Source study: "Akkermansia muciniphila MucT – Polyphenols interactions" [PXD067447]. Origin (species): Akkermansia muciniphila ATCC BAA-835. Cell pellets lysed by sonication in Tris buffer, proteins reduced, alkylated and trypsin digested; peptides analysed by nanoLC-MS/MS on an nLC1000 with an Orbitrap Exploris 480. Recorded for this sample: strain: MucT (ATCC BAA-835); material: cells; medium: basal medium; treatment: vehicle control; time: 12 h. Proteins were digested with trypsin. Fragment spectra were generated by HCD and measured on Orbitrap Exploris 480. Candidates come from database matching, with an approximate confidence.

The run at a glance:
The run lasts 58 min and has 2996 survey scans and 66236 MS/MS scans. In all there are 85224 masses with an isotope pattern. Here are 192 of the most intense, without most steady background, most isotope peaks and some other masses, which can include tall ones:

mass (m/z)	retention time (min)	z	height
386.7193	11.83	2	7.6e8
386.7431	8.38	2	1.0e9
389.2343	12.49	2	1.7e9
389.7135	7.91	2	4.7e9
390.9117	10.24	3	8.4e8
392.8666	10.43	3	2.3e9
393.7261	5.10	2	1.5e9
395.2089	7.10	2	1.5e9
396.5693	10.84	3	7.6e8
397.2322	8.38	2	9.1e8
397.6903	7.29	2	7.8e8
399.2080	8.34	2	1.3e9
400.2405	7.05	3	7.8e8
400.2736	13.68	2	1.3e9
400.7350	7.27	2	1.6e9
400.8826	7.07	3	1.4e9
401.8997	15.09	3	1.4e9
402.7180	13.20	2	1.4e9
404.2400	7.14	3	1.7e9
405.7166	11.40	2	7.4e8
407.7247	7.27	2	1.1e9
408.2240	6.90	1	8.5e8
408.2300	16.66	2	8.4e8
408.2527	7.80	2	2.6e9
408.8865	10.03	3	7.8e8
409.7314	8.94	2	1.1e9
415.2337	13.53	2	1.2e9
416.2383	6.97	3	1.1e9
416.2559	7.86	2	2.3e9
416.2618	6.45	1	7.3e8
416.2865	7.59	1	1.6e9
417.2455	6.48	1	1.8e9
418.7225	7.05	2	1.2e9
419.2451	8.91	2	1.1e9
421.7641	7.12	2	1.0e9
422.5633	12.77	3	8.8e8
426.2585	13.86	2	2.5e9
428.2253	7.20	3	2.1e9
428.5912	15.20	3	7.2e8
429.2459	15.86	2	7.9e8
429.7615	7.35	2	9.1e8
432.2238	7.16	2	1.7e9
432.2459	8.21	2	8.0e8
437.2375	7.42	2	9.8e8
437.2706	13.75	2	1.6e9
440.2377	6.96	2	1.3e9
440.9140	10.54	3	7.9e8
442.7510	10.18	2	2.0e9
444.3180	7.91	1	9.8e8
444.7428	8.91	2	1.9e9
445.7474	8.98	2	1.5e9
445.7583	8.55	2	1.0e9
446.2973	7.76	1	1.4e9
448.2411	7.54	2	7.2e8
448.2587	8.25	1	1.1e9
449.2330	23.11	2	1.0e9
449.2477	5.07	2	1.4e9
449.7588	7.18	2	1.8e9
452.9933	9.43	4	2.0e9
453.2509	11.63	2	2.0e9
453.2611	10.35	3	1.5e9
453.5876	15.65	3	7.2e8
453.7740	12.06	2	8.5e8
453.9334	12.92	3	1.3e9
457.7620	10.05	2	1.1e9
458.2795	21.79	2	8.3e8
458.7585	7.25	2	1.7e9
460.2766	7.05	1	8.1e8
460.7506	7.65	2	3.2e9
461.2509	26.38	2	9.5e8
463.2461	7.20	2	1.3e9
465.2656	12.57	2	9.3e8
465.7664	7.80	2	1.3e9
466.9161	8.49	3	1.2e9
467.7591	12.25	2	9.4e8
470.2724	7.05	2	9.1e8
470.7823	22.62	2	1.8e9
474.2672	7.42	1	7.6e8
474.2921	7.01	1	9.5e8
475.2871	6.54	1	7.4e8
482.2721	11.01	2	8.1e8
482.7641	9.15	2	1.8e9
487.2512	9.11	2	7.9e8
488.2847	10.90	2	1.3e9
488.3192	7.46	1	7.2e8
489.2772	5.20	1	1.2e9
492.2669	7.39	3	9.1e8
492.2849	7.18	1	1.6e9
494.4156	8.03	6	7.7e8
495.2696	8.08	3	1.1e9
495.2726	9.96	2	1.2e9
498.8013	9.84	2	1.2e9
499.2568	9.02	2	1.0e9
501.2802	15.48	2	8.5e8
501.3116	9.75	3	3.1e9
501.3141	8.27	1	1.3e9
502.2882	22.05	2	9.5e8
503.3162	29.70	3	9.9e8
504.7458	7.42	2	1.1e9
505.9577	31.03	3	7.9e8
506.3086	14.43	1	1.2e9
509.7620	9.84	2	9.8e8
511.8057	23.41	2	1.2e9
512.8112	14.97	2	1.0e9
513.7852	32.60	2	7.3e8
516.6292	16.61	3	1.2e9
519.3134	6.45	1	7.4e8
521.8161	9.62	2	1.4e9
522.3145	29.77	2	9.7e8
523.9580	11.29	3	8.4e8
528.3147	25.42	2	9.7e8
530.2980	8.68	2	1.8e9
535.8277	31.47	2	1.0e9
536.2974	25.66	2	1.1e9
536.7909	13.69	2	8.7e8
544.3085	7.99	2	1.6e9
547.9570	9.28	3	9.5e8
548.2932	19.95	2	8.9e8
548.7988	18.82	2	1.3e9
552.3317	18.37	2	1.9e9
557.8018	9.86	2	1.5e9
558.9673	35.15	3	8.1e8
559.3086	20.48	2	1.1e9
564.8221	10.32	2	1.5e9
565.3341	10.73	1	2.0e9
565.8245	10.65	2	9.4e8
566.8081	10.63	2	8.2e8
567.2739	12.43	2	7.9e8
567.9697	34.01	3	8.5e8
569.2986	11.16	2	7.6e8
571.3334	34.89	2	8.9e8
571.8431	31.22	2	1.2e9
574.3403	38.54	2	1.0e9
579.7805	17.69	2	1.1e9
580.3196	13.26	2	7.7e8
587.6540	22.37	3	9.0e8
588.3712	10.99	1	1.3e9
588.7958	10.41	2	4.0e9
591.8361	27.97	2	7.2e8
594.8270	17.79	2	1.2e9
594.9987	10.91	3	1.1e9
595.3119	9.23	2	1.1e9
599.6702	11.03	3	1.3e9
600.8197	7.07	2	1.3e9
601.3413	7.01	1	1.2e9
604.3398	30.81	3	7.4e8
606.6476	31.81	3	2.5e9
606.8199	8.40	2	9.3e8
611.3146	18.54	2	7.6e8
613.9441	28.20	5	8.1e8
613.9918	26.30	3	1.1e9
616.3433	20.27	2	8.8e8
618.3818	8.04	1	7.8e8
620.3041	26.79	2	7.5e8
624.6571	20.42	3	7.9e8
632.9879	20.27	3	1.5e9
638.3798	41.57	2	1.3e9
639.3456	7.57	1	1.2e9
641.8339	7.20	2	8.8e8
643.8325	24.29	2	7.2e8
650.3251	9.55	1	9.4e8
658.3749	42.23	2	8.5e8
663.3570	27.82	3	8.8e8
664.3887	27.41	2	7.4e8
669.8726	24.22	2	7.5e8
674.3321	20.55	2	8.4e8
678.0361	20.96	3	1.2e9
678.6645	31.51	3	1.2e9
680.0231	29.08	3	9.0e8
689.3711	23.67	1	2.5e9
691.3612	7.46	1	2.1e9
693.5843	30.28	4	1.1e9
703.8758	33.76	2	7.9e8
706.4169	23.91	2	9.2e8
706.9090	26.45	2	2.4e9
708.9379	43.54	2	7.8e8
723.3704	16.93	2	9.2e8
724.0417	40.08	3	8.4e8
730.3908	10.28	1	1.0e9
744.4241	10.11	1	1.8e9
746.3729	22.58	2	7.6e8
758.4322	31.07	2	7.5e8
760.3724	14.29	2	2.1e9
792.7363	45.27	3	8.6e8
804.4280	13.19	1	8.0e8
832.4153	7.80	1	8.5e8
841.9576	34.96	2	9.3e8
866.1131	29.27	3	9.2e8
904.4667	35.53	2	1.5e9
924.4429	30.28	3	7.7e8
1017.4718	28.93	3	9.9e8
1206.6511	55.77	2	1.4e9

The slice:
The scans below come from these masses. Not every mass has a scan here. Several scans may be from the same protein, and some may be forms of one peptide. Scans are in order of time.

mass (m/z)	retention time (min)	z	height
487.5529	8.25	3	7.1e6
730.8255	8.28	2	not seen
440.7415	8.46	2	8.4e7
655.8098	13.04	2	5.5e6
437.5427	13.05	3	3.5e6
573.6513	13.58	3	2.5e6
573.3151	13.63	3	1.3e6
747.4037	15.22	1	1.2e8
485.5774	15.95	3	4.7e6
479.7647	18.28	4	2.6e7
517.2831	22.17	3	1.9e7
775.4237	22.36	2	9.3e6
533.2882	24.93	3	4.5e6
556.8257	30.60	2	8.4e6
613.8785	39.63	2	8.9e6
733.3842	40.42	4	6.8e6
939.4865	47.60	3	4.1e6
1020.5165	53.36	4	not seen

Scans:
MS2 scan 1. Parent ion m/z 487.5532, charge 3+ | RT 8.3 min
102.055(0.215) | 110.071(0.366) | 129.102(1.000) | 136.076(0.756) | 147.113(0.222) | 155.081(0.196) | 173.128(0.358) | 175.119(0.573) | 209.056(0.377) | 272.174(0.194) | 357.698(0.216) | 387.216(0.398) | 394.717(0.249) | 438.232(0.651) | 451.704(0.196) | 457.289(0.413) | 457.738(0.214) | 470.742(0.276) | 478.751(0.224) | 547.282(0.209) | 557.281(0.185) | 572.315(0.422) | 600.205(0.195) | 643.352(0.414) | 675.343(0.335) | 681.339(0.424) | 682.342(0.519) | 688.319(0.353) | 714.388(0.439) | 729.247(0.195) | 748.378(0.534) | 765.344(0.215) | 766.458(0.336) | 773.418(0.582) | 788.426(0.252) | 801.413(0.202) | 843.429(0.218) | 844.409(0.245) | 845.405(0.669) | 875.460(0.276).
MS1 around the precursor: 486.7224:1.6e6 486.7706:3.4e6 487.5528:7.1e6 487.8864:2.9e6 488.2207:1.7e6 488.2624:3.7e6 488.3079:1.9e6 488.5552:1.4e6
Assigned peaks: y1 = 175.119; y2 = 272.174; y4 = 457.289; y5 = 572.315; y6 = 643.352; y7 = 714.388; y7++ = 357.698; y8 = 843.429; y9++ = 457.738; b6-H2O = 600.205; b7-H2O = 729.247; immonium E = 102.055
Interpretation: QACDEAEAADGKPR (confidence 0.99)

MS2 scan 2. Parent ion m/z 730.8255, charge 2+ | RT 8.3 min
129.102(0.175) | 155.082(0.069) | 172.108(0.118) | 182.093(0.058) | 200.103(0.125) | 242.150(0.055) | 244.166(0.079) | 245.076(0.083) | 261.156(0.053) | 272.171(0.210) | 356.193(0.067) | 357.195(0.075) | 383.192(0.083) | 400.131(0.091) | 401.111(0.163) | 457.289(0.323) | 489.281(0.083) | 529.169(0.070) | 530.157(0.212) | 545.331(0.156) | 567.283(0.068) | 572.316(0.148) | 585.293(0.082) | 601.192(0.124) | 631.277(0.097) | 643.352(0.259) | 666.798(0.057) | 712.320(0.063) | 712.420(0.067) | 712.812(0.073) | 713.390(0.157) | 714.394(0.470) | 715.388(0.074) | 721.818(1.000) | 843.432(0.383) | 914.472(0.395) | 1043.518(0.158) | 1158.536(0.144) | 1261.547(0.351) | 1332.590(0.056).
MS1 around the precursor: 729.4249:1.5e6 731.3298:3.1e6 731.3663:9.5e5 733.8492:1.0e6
The same neutral mass as scan 1, at another charge and at about the same time. The peaks in common include scan 1's y2, y4, y5, y6, y7 and y8.
Assigned peaks: y2 = 272.171; y4 = 457.289; y5 = 572.316; y6 = 643.352; y7 = 714.394; y8 = 843.432; y9 = 914.472; y10 = 1043.518; y11 = 1158.536; y12 = 1261.547; y12++ = 631.277; y13 = 1332.590; y13++ = 666.798; b2 = 200.103; b2-H2O = 182.093; b4-H2O = 400.131; b4-NH3 = 401.111; b5-H2O = 529.169; b5-NH3 = 530.157; b6-NH3 = 601.192; a2 = 172.108; prec-H2O++ = 721.818; int. DE = 245.076
Interpretation: QACDEAEAADGKPR (confidence 0.99)

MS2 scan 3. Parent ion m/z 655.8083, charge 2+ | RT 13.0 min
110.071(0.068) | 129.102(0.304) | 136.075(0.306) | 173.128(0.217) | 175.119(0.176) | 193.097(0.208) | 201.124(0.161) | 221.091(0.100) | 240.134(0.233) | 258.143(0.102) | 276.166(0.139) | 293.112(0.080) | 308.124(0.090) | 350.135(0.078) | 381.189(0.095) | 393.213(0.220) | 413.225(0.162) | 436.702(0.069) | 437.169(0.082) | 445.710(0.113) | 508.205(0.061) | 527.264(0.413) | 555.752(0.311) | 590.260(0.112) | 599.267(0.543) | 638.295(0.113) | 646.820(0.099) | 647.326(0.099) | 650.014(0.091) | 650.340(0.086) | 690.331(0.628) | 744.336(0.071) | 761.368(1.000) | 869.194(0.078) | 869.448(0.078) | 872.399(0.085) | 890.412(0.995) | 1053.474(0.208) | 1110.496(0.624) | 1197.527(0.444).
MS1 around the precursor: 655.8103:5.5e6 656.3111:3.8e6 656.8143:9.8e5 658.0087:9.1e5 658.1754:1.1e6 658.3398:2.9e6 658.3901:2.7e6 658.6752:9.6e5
Assigned peaks: y1 = 175.119; y2 = 276.166; y3 = 413.225; y4 = 527.264; y5 = 690.331; y6 = 761.368; y6++ = 381.189; y7 = 890.412; y7++ = 445.710; y8 = 1053.474; y9 = 1110.496; y9++ = 555.752; y10 = 1197.527; y10++ = 599.267; b2 = 201.124; b3 = 258.143; y6-NH3 = 744.336; y7-H2O = 872.399; y7-H2O++ = 436.702; y10-H2O++ = 590.260; b3-H2O = 240.134; a2 = 173.128; int. GY-CO = 193.097; int. GY = 221.091; int. YE = 293.112; int. SGY = 308.124; int. GYE = 350.135; int. SGYE = 437.169; immonium H = 110.071; immonium Y = 136.075
Interpretation: LSGYEAYNHTR (confidence 0.99)

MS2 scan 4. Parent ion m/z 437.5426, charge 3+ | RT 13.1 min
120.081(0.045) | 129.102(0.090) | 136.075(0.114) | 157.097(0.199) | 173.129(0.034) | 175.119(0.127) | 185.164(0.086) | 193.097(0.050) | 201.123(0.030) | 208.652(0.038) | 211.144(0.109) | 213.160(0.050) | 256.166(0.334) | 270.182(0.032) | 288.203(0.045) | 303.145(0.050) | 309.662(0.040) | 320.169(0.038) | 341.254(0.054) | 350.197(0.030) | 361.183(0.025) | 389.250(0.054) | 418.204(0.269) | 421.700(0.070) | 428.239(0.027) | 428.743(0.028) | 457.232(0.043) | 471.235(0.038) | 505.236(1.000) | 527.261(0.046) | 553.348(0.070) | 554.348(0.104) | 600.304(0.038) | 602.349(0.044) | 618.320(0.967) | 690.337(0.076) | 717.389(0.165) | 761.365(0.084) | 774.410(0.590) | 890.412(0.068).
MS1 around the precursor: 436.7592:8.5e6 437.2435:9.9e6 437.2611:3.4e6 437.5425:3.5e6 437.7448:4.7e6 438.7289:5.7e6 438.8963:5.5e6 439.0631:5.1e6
The same neutral mass as scan 3, in a different charge state and at about the same time. Recurring here: scan 3's b2, y1, y4, y5, y6 and y7.
Assigned peaks: y1 = 175.119; y4 = 527.261; y5 = 690.337; y6 = 761.365; y7 = 890.412; b2 = 201.123; a2 = 173.129; immonium Y = 136.075
Interpretation: LSGYEAYNHTR (confidence 0.90)

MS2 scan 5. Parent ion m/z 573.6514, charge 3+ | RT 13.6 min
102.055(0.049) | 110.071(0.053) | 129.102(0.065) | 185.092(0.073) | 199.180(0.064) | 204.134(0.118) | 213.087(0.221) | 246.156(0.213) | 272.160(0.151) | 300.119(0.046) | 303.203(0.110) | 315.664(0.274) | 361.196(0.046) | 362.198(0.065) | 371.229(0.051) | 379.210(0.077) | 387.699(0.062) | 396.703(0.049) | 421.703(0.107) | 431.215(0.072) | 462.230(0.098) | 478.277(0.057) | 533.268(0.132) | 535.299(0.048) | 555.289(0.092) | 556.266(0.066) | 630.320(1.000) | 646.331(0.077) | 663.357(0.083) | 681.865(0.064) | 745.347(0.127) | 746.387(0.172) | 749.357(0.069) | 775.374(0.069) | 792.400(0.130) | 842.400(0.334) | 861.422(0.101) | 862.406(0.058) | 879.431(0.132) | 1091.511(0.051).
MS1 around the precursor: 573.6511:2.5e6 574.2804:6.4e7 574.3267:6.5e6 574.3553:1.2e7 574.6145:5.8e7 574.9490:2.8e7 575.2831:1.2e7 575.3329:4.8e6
Assigned peaks: y2 = 246.156; y11++ = 681.865; y12++ = 746.387; a2 = 199.180; immonium E = 102.055
Interpretation: LLEQAVKENRYQAR picked at isotope +1 (confidence 0.60)

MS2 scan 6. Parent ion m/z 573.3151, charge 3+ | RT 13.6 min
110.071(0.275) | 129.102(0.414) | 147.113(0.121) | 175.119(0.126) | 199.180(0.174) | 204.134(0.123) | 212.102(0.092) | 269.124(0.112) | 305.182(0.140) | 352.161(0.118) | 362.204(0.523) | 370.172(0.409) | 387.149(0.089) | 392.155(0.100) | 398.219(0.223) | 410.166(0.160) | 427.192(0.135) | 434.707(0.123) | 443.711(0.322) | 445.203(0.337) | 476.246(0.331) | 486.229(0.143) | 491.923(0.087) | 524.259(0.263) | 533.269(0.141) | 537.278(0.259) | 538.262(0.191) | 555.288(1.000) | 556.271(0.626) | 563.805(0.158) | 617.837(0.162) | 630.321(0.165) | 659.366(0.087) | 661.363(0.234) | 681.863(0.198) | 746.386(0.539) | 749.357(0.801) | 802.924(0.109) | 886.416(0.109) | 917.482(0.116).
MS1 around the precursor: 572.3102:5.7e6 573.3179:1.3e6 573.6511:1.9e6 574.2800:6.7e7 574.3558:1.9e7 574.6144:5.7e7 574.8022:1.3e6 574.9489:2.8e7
Assigned peaks: y1 = 175.119; y4 = 537.278; y10++ = 617.837; y11++ = 681.863; y12++ = 746.386; y13++ = 802.924; a2 = 199.180
Interpretation: LLEQAVKENRYQAR (confidence 0.90)

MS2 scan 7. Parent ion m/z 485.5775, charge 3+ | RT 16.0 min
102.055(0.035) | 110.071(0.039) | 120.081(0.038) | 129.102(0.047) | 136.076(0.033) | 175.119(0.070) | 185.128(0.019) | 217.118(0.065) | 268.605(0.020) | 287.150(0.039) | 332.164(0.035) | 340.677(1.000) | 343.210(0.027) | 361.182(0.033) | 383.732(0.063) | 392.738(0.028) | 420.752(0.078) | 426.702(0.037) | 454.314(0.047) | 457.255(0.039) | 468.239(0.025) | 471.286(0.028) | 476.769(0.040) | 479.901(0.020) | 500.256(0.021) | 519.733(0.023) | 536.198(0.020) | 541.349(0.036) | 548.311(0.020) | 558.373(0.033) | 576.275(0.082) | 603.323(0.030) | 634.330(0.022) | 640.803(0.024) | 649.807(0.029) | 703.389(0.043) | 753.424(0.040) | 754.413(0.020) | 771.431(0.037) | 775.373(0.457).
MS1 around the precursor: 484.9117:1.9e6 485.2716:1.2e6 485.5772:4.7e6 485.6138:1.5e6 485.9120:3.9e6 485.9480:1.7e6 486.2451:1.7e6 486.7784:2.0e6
Assigned peaks: y1 = 175.119; y3 = 361.182; y5++ = 340.677; y7++ = 426.702; y9++ = 519.733; b5 = 603.323; b7 = 775.373; b11++ = 640.803; y4-NH3 = 500.256; y5-NH3++ = 332.164; b2-NH3 = 287.150; b4-NH3 = 457.255; prec-NH3+++ = 479.901; immonium E = 102.055; immonium F = 120.081; immonium Y = 136.076
Interpretation: FRLGEGDYRGER (confidence 0.99)

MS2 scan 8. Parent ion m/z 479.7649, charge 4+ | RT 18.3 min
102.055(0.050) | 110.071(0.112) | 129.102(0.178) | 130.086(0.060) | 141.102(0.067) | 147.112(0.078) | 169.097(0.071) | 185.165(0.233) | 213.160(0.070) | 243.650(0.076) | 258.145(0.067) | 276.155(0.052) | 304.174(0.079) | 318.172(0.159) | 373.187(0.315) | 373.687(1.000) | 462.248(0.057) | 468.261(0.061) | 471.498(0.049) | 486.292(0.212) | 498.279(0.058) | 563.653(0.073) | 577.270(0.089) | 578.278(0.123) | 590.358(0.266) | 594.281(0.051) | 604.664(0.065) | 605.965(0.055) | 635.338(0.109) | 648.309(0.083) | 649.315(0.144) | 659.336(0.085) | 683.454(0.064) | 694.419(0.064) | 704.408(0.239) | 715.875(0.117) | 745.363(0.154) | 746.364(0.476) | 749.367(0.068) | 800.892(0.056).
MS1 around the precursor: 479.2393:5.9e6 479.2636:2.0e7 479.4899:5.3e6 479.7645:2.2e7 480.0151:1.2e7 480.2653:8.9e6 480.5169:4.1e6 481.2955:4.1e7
Assigned peaks: y1 = 147.112; y2 = 276.155; y4 = 486.292; y4++ = 243.650; y10++ = 590.358; b11++ = 659.336; b12++ = 715.875; y1-H2O = 129.102; y1-NH3 = 130.086; y2-H2O = 258.145; b10-NH3++ = 594.281; int. PVRDLL = 694.419; immonium E = 102.055; immonium H = 110.071
Interpretation: NNHENKPVRDLLPLEK (confidence 0.90)

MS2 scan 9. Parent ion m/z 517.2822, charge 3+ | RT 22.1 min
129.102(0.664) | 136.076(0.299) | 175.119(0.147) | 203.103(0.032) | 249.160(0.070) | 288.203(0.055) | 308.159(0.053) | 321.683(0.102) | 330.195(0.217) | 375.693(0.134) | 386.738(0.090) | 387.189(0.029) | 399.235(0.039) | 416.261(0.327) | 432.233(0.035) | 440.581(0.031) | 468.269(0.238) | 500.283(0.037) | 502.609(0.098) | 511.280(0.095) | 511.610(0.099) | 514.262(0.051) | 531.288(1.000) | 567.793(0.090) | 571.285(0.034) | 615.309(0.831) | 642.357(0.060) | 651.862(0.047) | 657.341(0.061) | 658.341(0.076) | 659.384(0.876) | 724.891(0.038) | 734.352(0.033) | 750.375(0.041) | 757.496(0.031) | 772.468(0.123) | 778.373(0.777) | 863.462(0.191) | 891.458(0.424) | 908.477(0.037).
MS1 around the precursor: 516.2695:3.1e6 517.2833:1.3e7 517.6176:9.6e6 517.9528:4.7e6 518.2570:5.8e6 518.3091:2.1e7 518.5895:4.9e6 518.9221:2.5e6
Assigned peaks: y1 = 175.119; y2 = 288.203; y3 = 416.261; y4 = 531.288; y5 = 659.384; y5++ = 330.195; y6 = 772.468; y6++ = 386.738; y7++ = 468.269; y11++ = 724.891; b4 = 500.283; b5 = 615.309; b5++ = 308.159; b6 = 778.373; b7 = 891.458; b9++ = 567.793; y3-NH3 = 399.235; y4-NH3 = 514.262; y5-NH3 = 642.357; y5-NH3++ = 321.683; y10-NH3++ = 651.862; a2 = 203.103; a6 = 750.375; a7 = 863.462; prec-H2O+++ = 511.280; prec-NH3+++ = 511.610; immonium Y = 136.076
Interpretation: TERLDYLKDQLR (confidence 0.99)

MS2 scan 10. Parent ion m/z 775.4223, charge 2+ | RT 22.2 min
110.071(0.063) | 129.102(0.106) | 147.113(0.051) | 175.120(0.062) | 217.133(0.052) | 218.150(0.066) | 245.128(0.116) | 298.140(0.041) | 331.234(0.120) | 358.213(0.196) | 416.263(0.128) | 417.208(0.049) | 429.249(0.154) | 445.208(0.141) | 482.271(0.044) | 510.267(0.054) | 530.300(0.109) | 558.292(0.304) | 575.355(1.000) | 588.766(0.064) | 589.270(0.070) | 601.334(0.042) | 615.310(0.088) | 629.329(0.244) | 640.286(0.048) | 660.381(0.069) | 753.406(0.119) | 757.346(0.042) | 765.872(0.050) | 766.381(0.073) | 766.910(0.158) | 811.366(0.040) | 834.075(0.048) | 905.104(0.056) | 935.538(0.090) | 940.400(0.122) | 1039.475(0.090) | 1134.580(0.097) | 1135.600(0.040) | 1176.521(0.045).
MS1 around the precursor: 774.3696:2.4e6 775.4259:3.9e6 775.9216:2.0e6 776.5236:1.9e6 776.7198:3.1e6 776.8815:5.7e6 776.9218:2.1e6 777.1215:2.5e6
The same neutral mass as scan 9, in a different charge state and at about the same time. Recurring here: that scan's b5, y1 and y3.
Assigned peaks: y1 = 175.120; y3 = 416.263; y7 = 935.538; y10++ = 660.381; b5 = 615.310; b9 = 1134.580; b4-H2O = 482.271; prec-NH3++ = 766.910
Interpretation: TERLDYLKDQLR (confidence 0.90)

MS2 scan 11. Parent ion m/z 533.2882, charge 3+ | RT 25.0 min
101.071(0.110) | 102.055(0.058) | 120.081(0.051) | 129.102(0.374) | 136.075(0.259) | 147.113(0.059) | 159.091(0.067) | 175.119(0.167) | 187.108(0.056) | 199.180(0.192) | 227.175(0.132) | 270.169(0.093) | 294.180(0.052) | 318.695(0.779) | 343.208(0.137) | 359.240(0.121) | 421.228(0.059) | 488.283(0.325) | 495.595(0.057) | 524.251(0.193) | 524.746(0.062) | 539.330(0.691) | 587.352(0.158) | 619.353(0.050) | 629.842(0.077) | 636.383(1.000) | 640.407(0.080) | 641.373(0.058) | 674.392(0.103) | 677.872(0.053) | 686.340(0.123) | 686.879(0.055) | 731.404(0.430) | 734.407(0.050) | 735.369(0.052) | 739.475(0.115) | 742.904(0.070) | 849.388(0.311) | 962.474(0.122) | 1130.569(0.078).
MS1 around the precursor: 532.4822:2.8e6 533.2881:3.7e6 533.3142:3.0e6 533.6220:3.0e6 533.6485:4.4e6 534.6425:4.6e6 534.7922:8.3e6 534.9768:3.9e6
Assigned peaks: y1 = 175.119; y3 = 343.208; y5 = 539.330; y5++ = 270.169; y6 = 636.383; y6++ = 318.695; b8 = 849.388; b9 = 962.474; y6-NH3 = 619.353; int. PPV = 294.180; immonium E = 102.055; immonium Y = 136.075; immonium W = 159.091
Interpretation: WKGAEGGYLPPVPAR (confidence 0.90)
Probably co-isolated: ILLKGDVQGSVEAIR/3 at m/z 533.31, with b2 = 227.175; y3 = 359.240; y4 = 488.283; y5 = 587.352; b6 = 640.407; y7 = 731.404; b7 = 739.475

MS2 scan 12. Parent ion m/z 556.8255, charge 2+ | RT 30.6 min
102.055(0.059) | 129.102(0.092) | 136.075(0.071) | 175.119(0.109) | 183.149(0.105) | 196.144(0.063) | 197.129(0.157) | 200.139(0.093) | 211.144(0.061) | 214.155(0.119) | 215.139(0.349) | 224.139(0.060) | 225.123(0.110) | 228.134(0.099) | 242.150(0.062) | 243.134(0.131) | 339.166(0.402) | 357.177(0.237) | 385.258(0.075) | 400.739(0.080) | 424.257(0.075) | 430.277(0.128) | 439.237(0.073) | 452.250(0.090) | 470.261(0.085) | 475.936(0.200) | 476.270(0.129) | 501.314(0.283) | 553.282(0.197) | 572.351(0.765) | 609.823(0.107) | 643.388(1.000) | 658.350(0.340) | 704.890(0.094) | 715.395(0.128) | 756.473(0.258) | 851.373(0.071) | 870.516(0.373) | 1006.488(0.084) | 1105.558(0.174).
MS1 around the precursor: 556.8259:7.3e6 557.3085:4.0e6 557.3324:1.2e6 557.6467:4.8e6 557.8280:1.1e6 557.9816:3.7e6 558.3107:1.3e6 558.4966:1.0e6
Assigned peaks: y1 = 175.119; y4 = 430.277; y5 = 501.314; y6 = 572.351; y7 = 643.388; y8 = 756.473; y9 = 870.516; b2 = 243.134; b3 = 357.177; b4 = 470.261; b2-H2O = 225.123; b3-H2O = 339.166; b4-H2O = 452.250; a1 = 102.055; a2 = 215.139; int. LN-CO = 200.139; int. LN = 228.134
Interpretation: ELNLAAAALAR (confidence 0.99)

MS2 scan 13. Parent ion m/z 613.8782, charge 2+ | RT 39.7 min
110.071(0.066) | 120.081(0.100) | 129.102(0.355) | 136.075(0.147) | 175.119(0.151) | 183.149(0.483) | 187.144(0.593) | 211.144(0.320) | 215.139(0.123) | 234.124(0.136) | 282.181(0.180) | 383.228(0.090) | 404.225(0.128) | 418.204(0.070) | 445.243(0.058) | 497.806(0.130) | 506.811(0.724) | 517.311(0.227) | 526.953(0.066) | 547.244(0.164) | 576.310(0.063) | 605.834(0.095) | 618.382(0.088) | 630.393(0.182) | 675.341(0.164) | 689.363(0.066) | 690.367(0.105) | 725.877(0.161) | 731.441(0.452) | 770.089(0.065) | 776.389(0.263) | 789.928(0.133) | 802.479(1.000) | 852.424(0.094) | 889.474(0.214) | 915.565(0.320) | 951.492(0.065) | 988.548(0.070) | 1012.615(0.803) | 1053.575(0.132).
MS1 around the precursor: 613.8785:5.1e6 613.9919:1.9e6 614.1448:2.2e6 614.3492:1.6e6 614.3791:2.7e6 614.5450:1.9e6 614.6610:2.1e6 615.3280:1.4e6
Assigned peaks: y1 = 175.119; y3 = 404.225; y4 = 517.311; y5 = 630.393; y6 = 731.441; y7 = 802.479; y8 = 915.565; y9 = 1012.615; y9++ = 506.811; b2 = 215.139; y9-H2O++ = 497.806; a2 = 187.144; int. IP-CO = 183.149; int. IP = 211.144; int. PLA = 282.181; int. PLAT = 383.228
Interpretation: TIPLATLLTQR (confidence 0.99)
Probably co-isolated: NFKAEVYVLTKEEGGR/3 at m/z 613.99, with y4 = 418.204; y5 = 547.244; y6 = 675.341; b6 = 689.363; y7 = 776.389; b7 = 852.424; y8 = 889.474; b8 = 951.492; y9 = 988.548

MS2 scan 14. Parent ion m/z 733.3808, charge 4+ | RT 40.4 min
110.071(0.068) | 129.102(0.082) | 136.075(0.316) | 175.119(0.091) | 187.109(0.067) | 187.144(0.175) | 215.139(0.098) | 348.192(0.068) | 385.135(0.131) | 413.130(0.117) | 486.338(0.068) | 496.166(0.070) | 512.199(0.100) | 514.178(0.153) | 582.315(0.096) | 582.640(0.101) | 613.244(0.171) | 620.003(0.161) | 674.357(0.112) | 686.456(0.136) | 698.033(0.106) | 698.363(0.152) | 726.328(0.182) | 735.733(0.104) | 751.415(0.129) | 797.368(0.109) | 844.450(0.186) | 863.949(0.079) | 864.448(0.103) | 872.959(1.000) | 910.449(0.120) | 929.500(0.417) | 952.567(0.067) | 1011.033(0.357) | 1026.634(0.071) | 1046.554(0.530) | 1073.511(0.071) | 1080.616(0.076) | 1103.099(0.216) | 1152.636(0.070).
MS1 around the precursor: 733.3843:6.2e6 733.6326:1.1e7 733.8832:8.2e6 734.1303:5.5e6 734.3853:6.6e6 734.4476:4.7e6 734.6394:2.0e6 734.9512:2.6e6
Assigned peaks: no ion series assigned
Interpretation: unassigned

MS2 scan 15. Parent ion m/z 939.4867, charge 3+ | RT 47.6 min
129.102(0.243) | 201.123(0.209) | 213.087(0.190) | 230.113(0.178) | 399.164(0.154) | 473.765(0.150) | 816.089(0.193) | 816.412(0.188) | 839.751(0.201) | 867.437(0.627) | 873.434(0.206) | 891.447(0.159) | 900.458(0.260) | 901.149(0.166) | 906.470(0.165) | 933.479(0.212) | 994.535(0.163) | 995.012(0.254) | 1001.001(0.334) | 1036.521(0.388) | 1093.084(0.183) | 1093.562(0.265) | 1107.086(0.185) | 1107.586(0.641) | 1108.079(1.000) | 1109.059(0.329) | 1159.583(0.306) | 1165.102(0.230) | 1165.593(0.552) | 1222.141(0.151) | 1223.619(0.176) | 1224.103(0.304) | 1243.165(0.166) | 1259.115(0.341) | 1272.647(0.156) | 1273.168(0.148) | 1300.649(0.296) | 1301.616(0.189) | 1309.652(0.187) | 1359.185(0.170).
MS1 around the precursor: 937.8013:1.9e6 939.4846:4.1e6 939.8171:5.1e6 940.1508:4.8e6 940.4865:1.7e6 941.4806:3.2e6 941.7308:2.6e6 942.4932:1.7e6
Assigned peaks: y19++ = 1001.001; y20++ = 1036.521; y21++ = 1093.084; y23++ = 1224.103; b15++ = 816.412; prec-NH3+++ = 933.479
Interpretation: LALADFIAPEGVRDYVGAMAVSIHGSR picked at isotope +1 (confidence 0.60)

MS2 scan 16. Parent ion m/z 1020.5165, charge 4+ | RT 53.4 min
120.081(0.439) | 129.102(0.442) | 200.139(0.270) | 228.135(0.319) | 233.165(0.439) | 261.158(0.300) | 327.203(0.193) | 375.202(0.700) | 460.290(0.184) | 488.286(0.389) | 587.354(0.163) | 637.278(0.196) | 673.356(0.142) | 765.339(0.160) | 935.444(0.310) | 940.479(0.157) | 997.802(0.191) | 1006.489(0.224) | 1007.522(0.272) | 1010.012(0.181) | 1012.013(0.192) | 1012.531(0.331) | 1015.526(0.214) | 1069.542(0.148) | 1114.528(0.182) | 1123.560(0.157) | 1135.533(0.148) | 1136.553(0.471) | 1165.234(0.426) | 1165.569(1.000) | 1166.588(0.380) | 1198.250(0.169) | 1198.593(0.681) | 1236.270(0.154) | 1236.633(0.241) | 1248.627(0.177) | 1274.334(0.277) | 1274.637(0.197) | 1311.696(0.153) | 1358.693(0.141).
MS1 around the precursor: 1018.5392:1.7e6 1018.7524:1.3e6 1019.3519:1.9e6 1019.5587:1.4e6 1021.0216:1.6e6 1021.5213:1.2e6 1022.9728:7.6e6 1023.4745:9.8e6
Assigned peaks: y5 = 637.278; y6 = 765.339; y8 = 935.444; y9 = 1006.489; y10 = 1135.533; b2 = 261.158; b3 = 375.202; b4 = 488.286; b5 = 587.354; y1-H2O = 129.102; a2 = 233.165; a4 = 460.290; int. NLV = 327.203; immonium F = 120.081
Interpretation: FLNLVSAEPDIARVPFMVDSSKWEVLEAGLQC[Propionamide]MQGK (confidence 0.35)

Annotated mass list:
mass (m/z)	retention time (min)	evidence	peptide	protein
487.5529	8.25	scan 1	QACDEAEAADGKPR	Methionine synthase (B2UNQ8)
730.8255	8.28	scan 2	QACDEAEAADGKPR	Methionine synthase (B2UNQ8)
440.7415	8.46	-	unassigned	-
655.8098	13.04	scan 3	LSGYEAYNHTR	Methionine synthase (B2UNQ8)
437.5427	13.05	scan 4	LSGYEAYNHTR	Methionine synthase (B2UNQ8)
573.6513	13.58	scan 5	LLEQAVKENRYQAR picked at isotope +1 (uncertain)	Methionine synthase (B2UNQ8), if the peptide is right
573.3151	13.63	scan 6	LLEQAVKENRYQAR	Methionine synthase (B2UNQ8)
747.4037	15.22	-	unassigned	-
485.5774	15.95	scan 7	FRLGEGDYRGER	Methionine synthase (B2UNQ8)
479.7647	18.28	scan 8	NNHENKPVRDLLPLEK	Methionine synthase (B2UNQ8)
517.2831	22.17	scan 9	TERLDYLKDQLR	Methionine synthase (B2UNQ8)
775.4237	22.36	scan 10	TERLDYLKDQLR	Methionine synthase (B2UNQ8)
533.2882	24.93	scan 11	WKGAEGGYLPPVPAR	Methionine synthase (B2UNQ8)
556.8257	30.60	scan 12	ELNLAAAALAR	Methionine synthase (B2UNQ8)
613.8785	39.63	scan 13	TIPLATLLTQR	Methionine synthase (B2UNQ8)
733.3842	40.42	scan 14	unassigned	-
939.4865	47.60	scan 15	LALADFIAPEGVRDYVGAMAVSIHGSR picked at isotope +1 (uncertain)	Methionine synthase (B2UNQ8), if the peptide is right
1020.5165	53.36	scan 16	FLNLVSAEPDIARVPFMVDSSKWEVLEAGLQC[Propionamide]MQGK (only a guess)	Methionine synthase (B2UNQ8), if the peptide is right

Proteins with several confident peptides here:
- Scans 1, 2, 3, 4, 6, 7, 8, 9, 10, 11, 12 and 13: 9 peptides of Methionine synthase (Amuc_1961, B2UNQ8). These scans cover residues 7-18, 35-46, 134-158, 376-386, 926-941, 947-961, 1039-1052 and 1078-1088 of its 1253 residues. Scans 5, 15 and 16 may belong here too.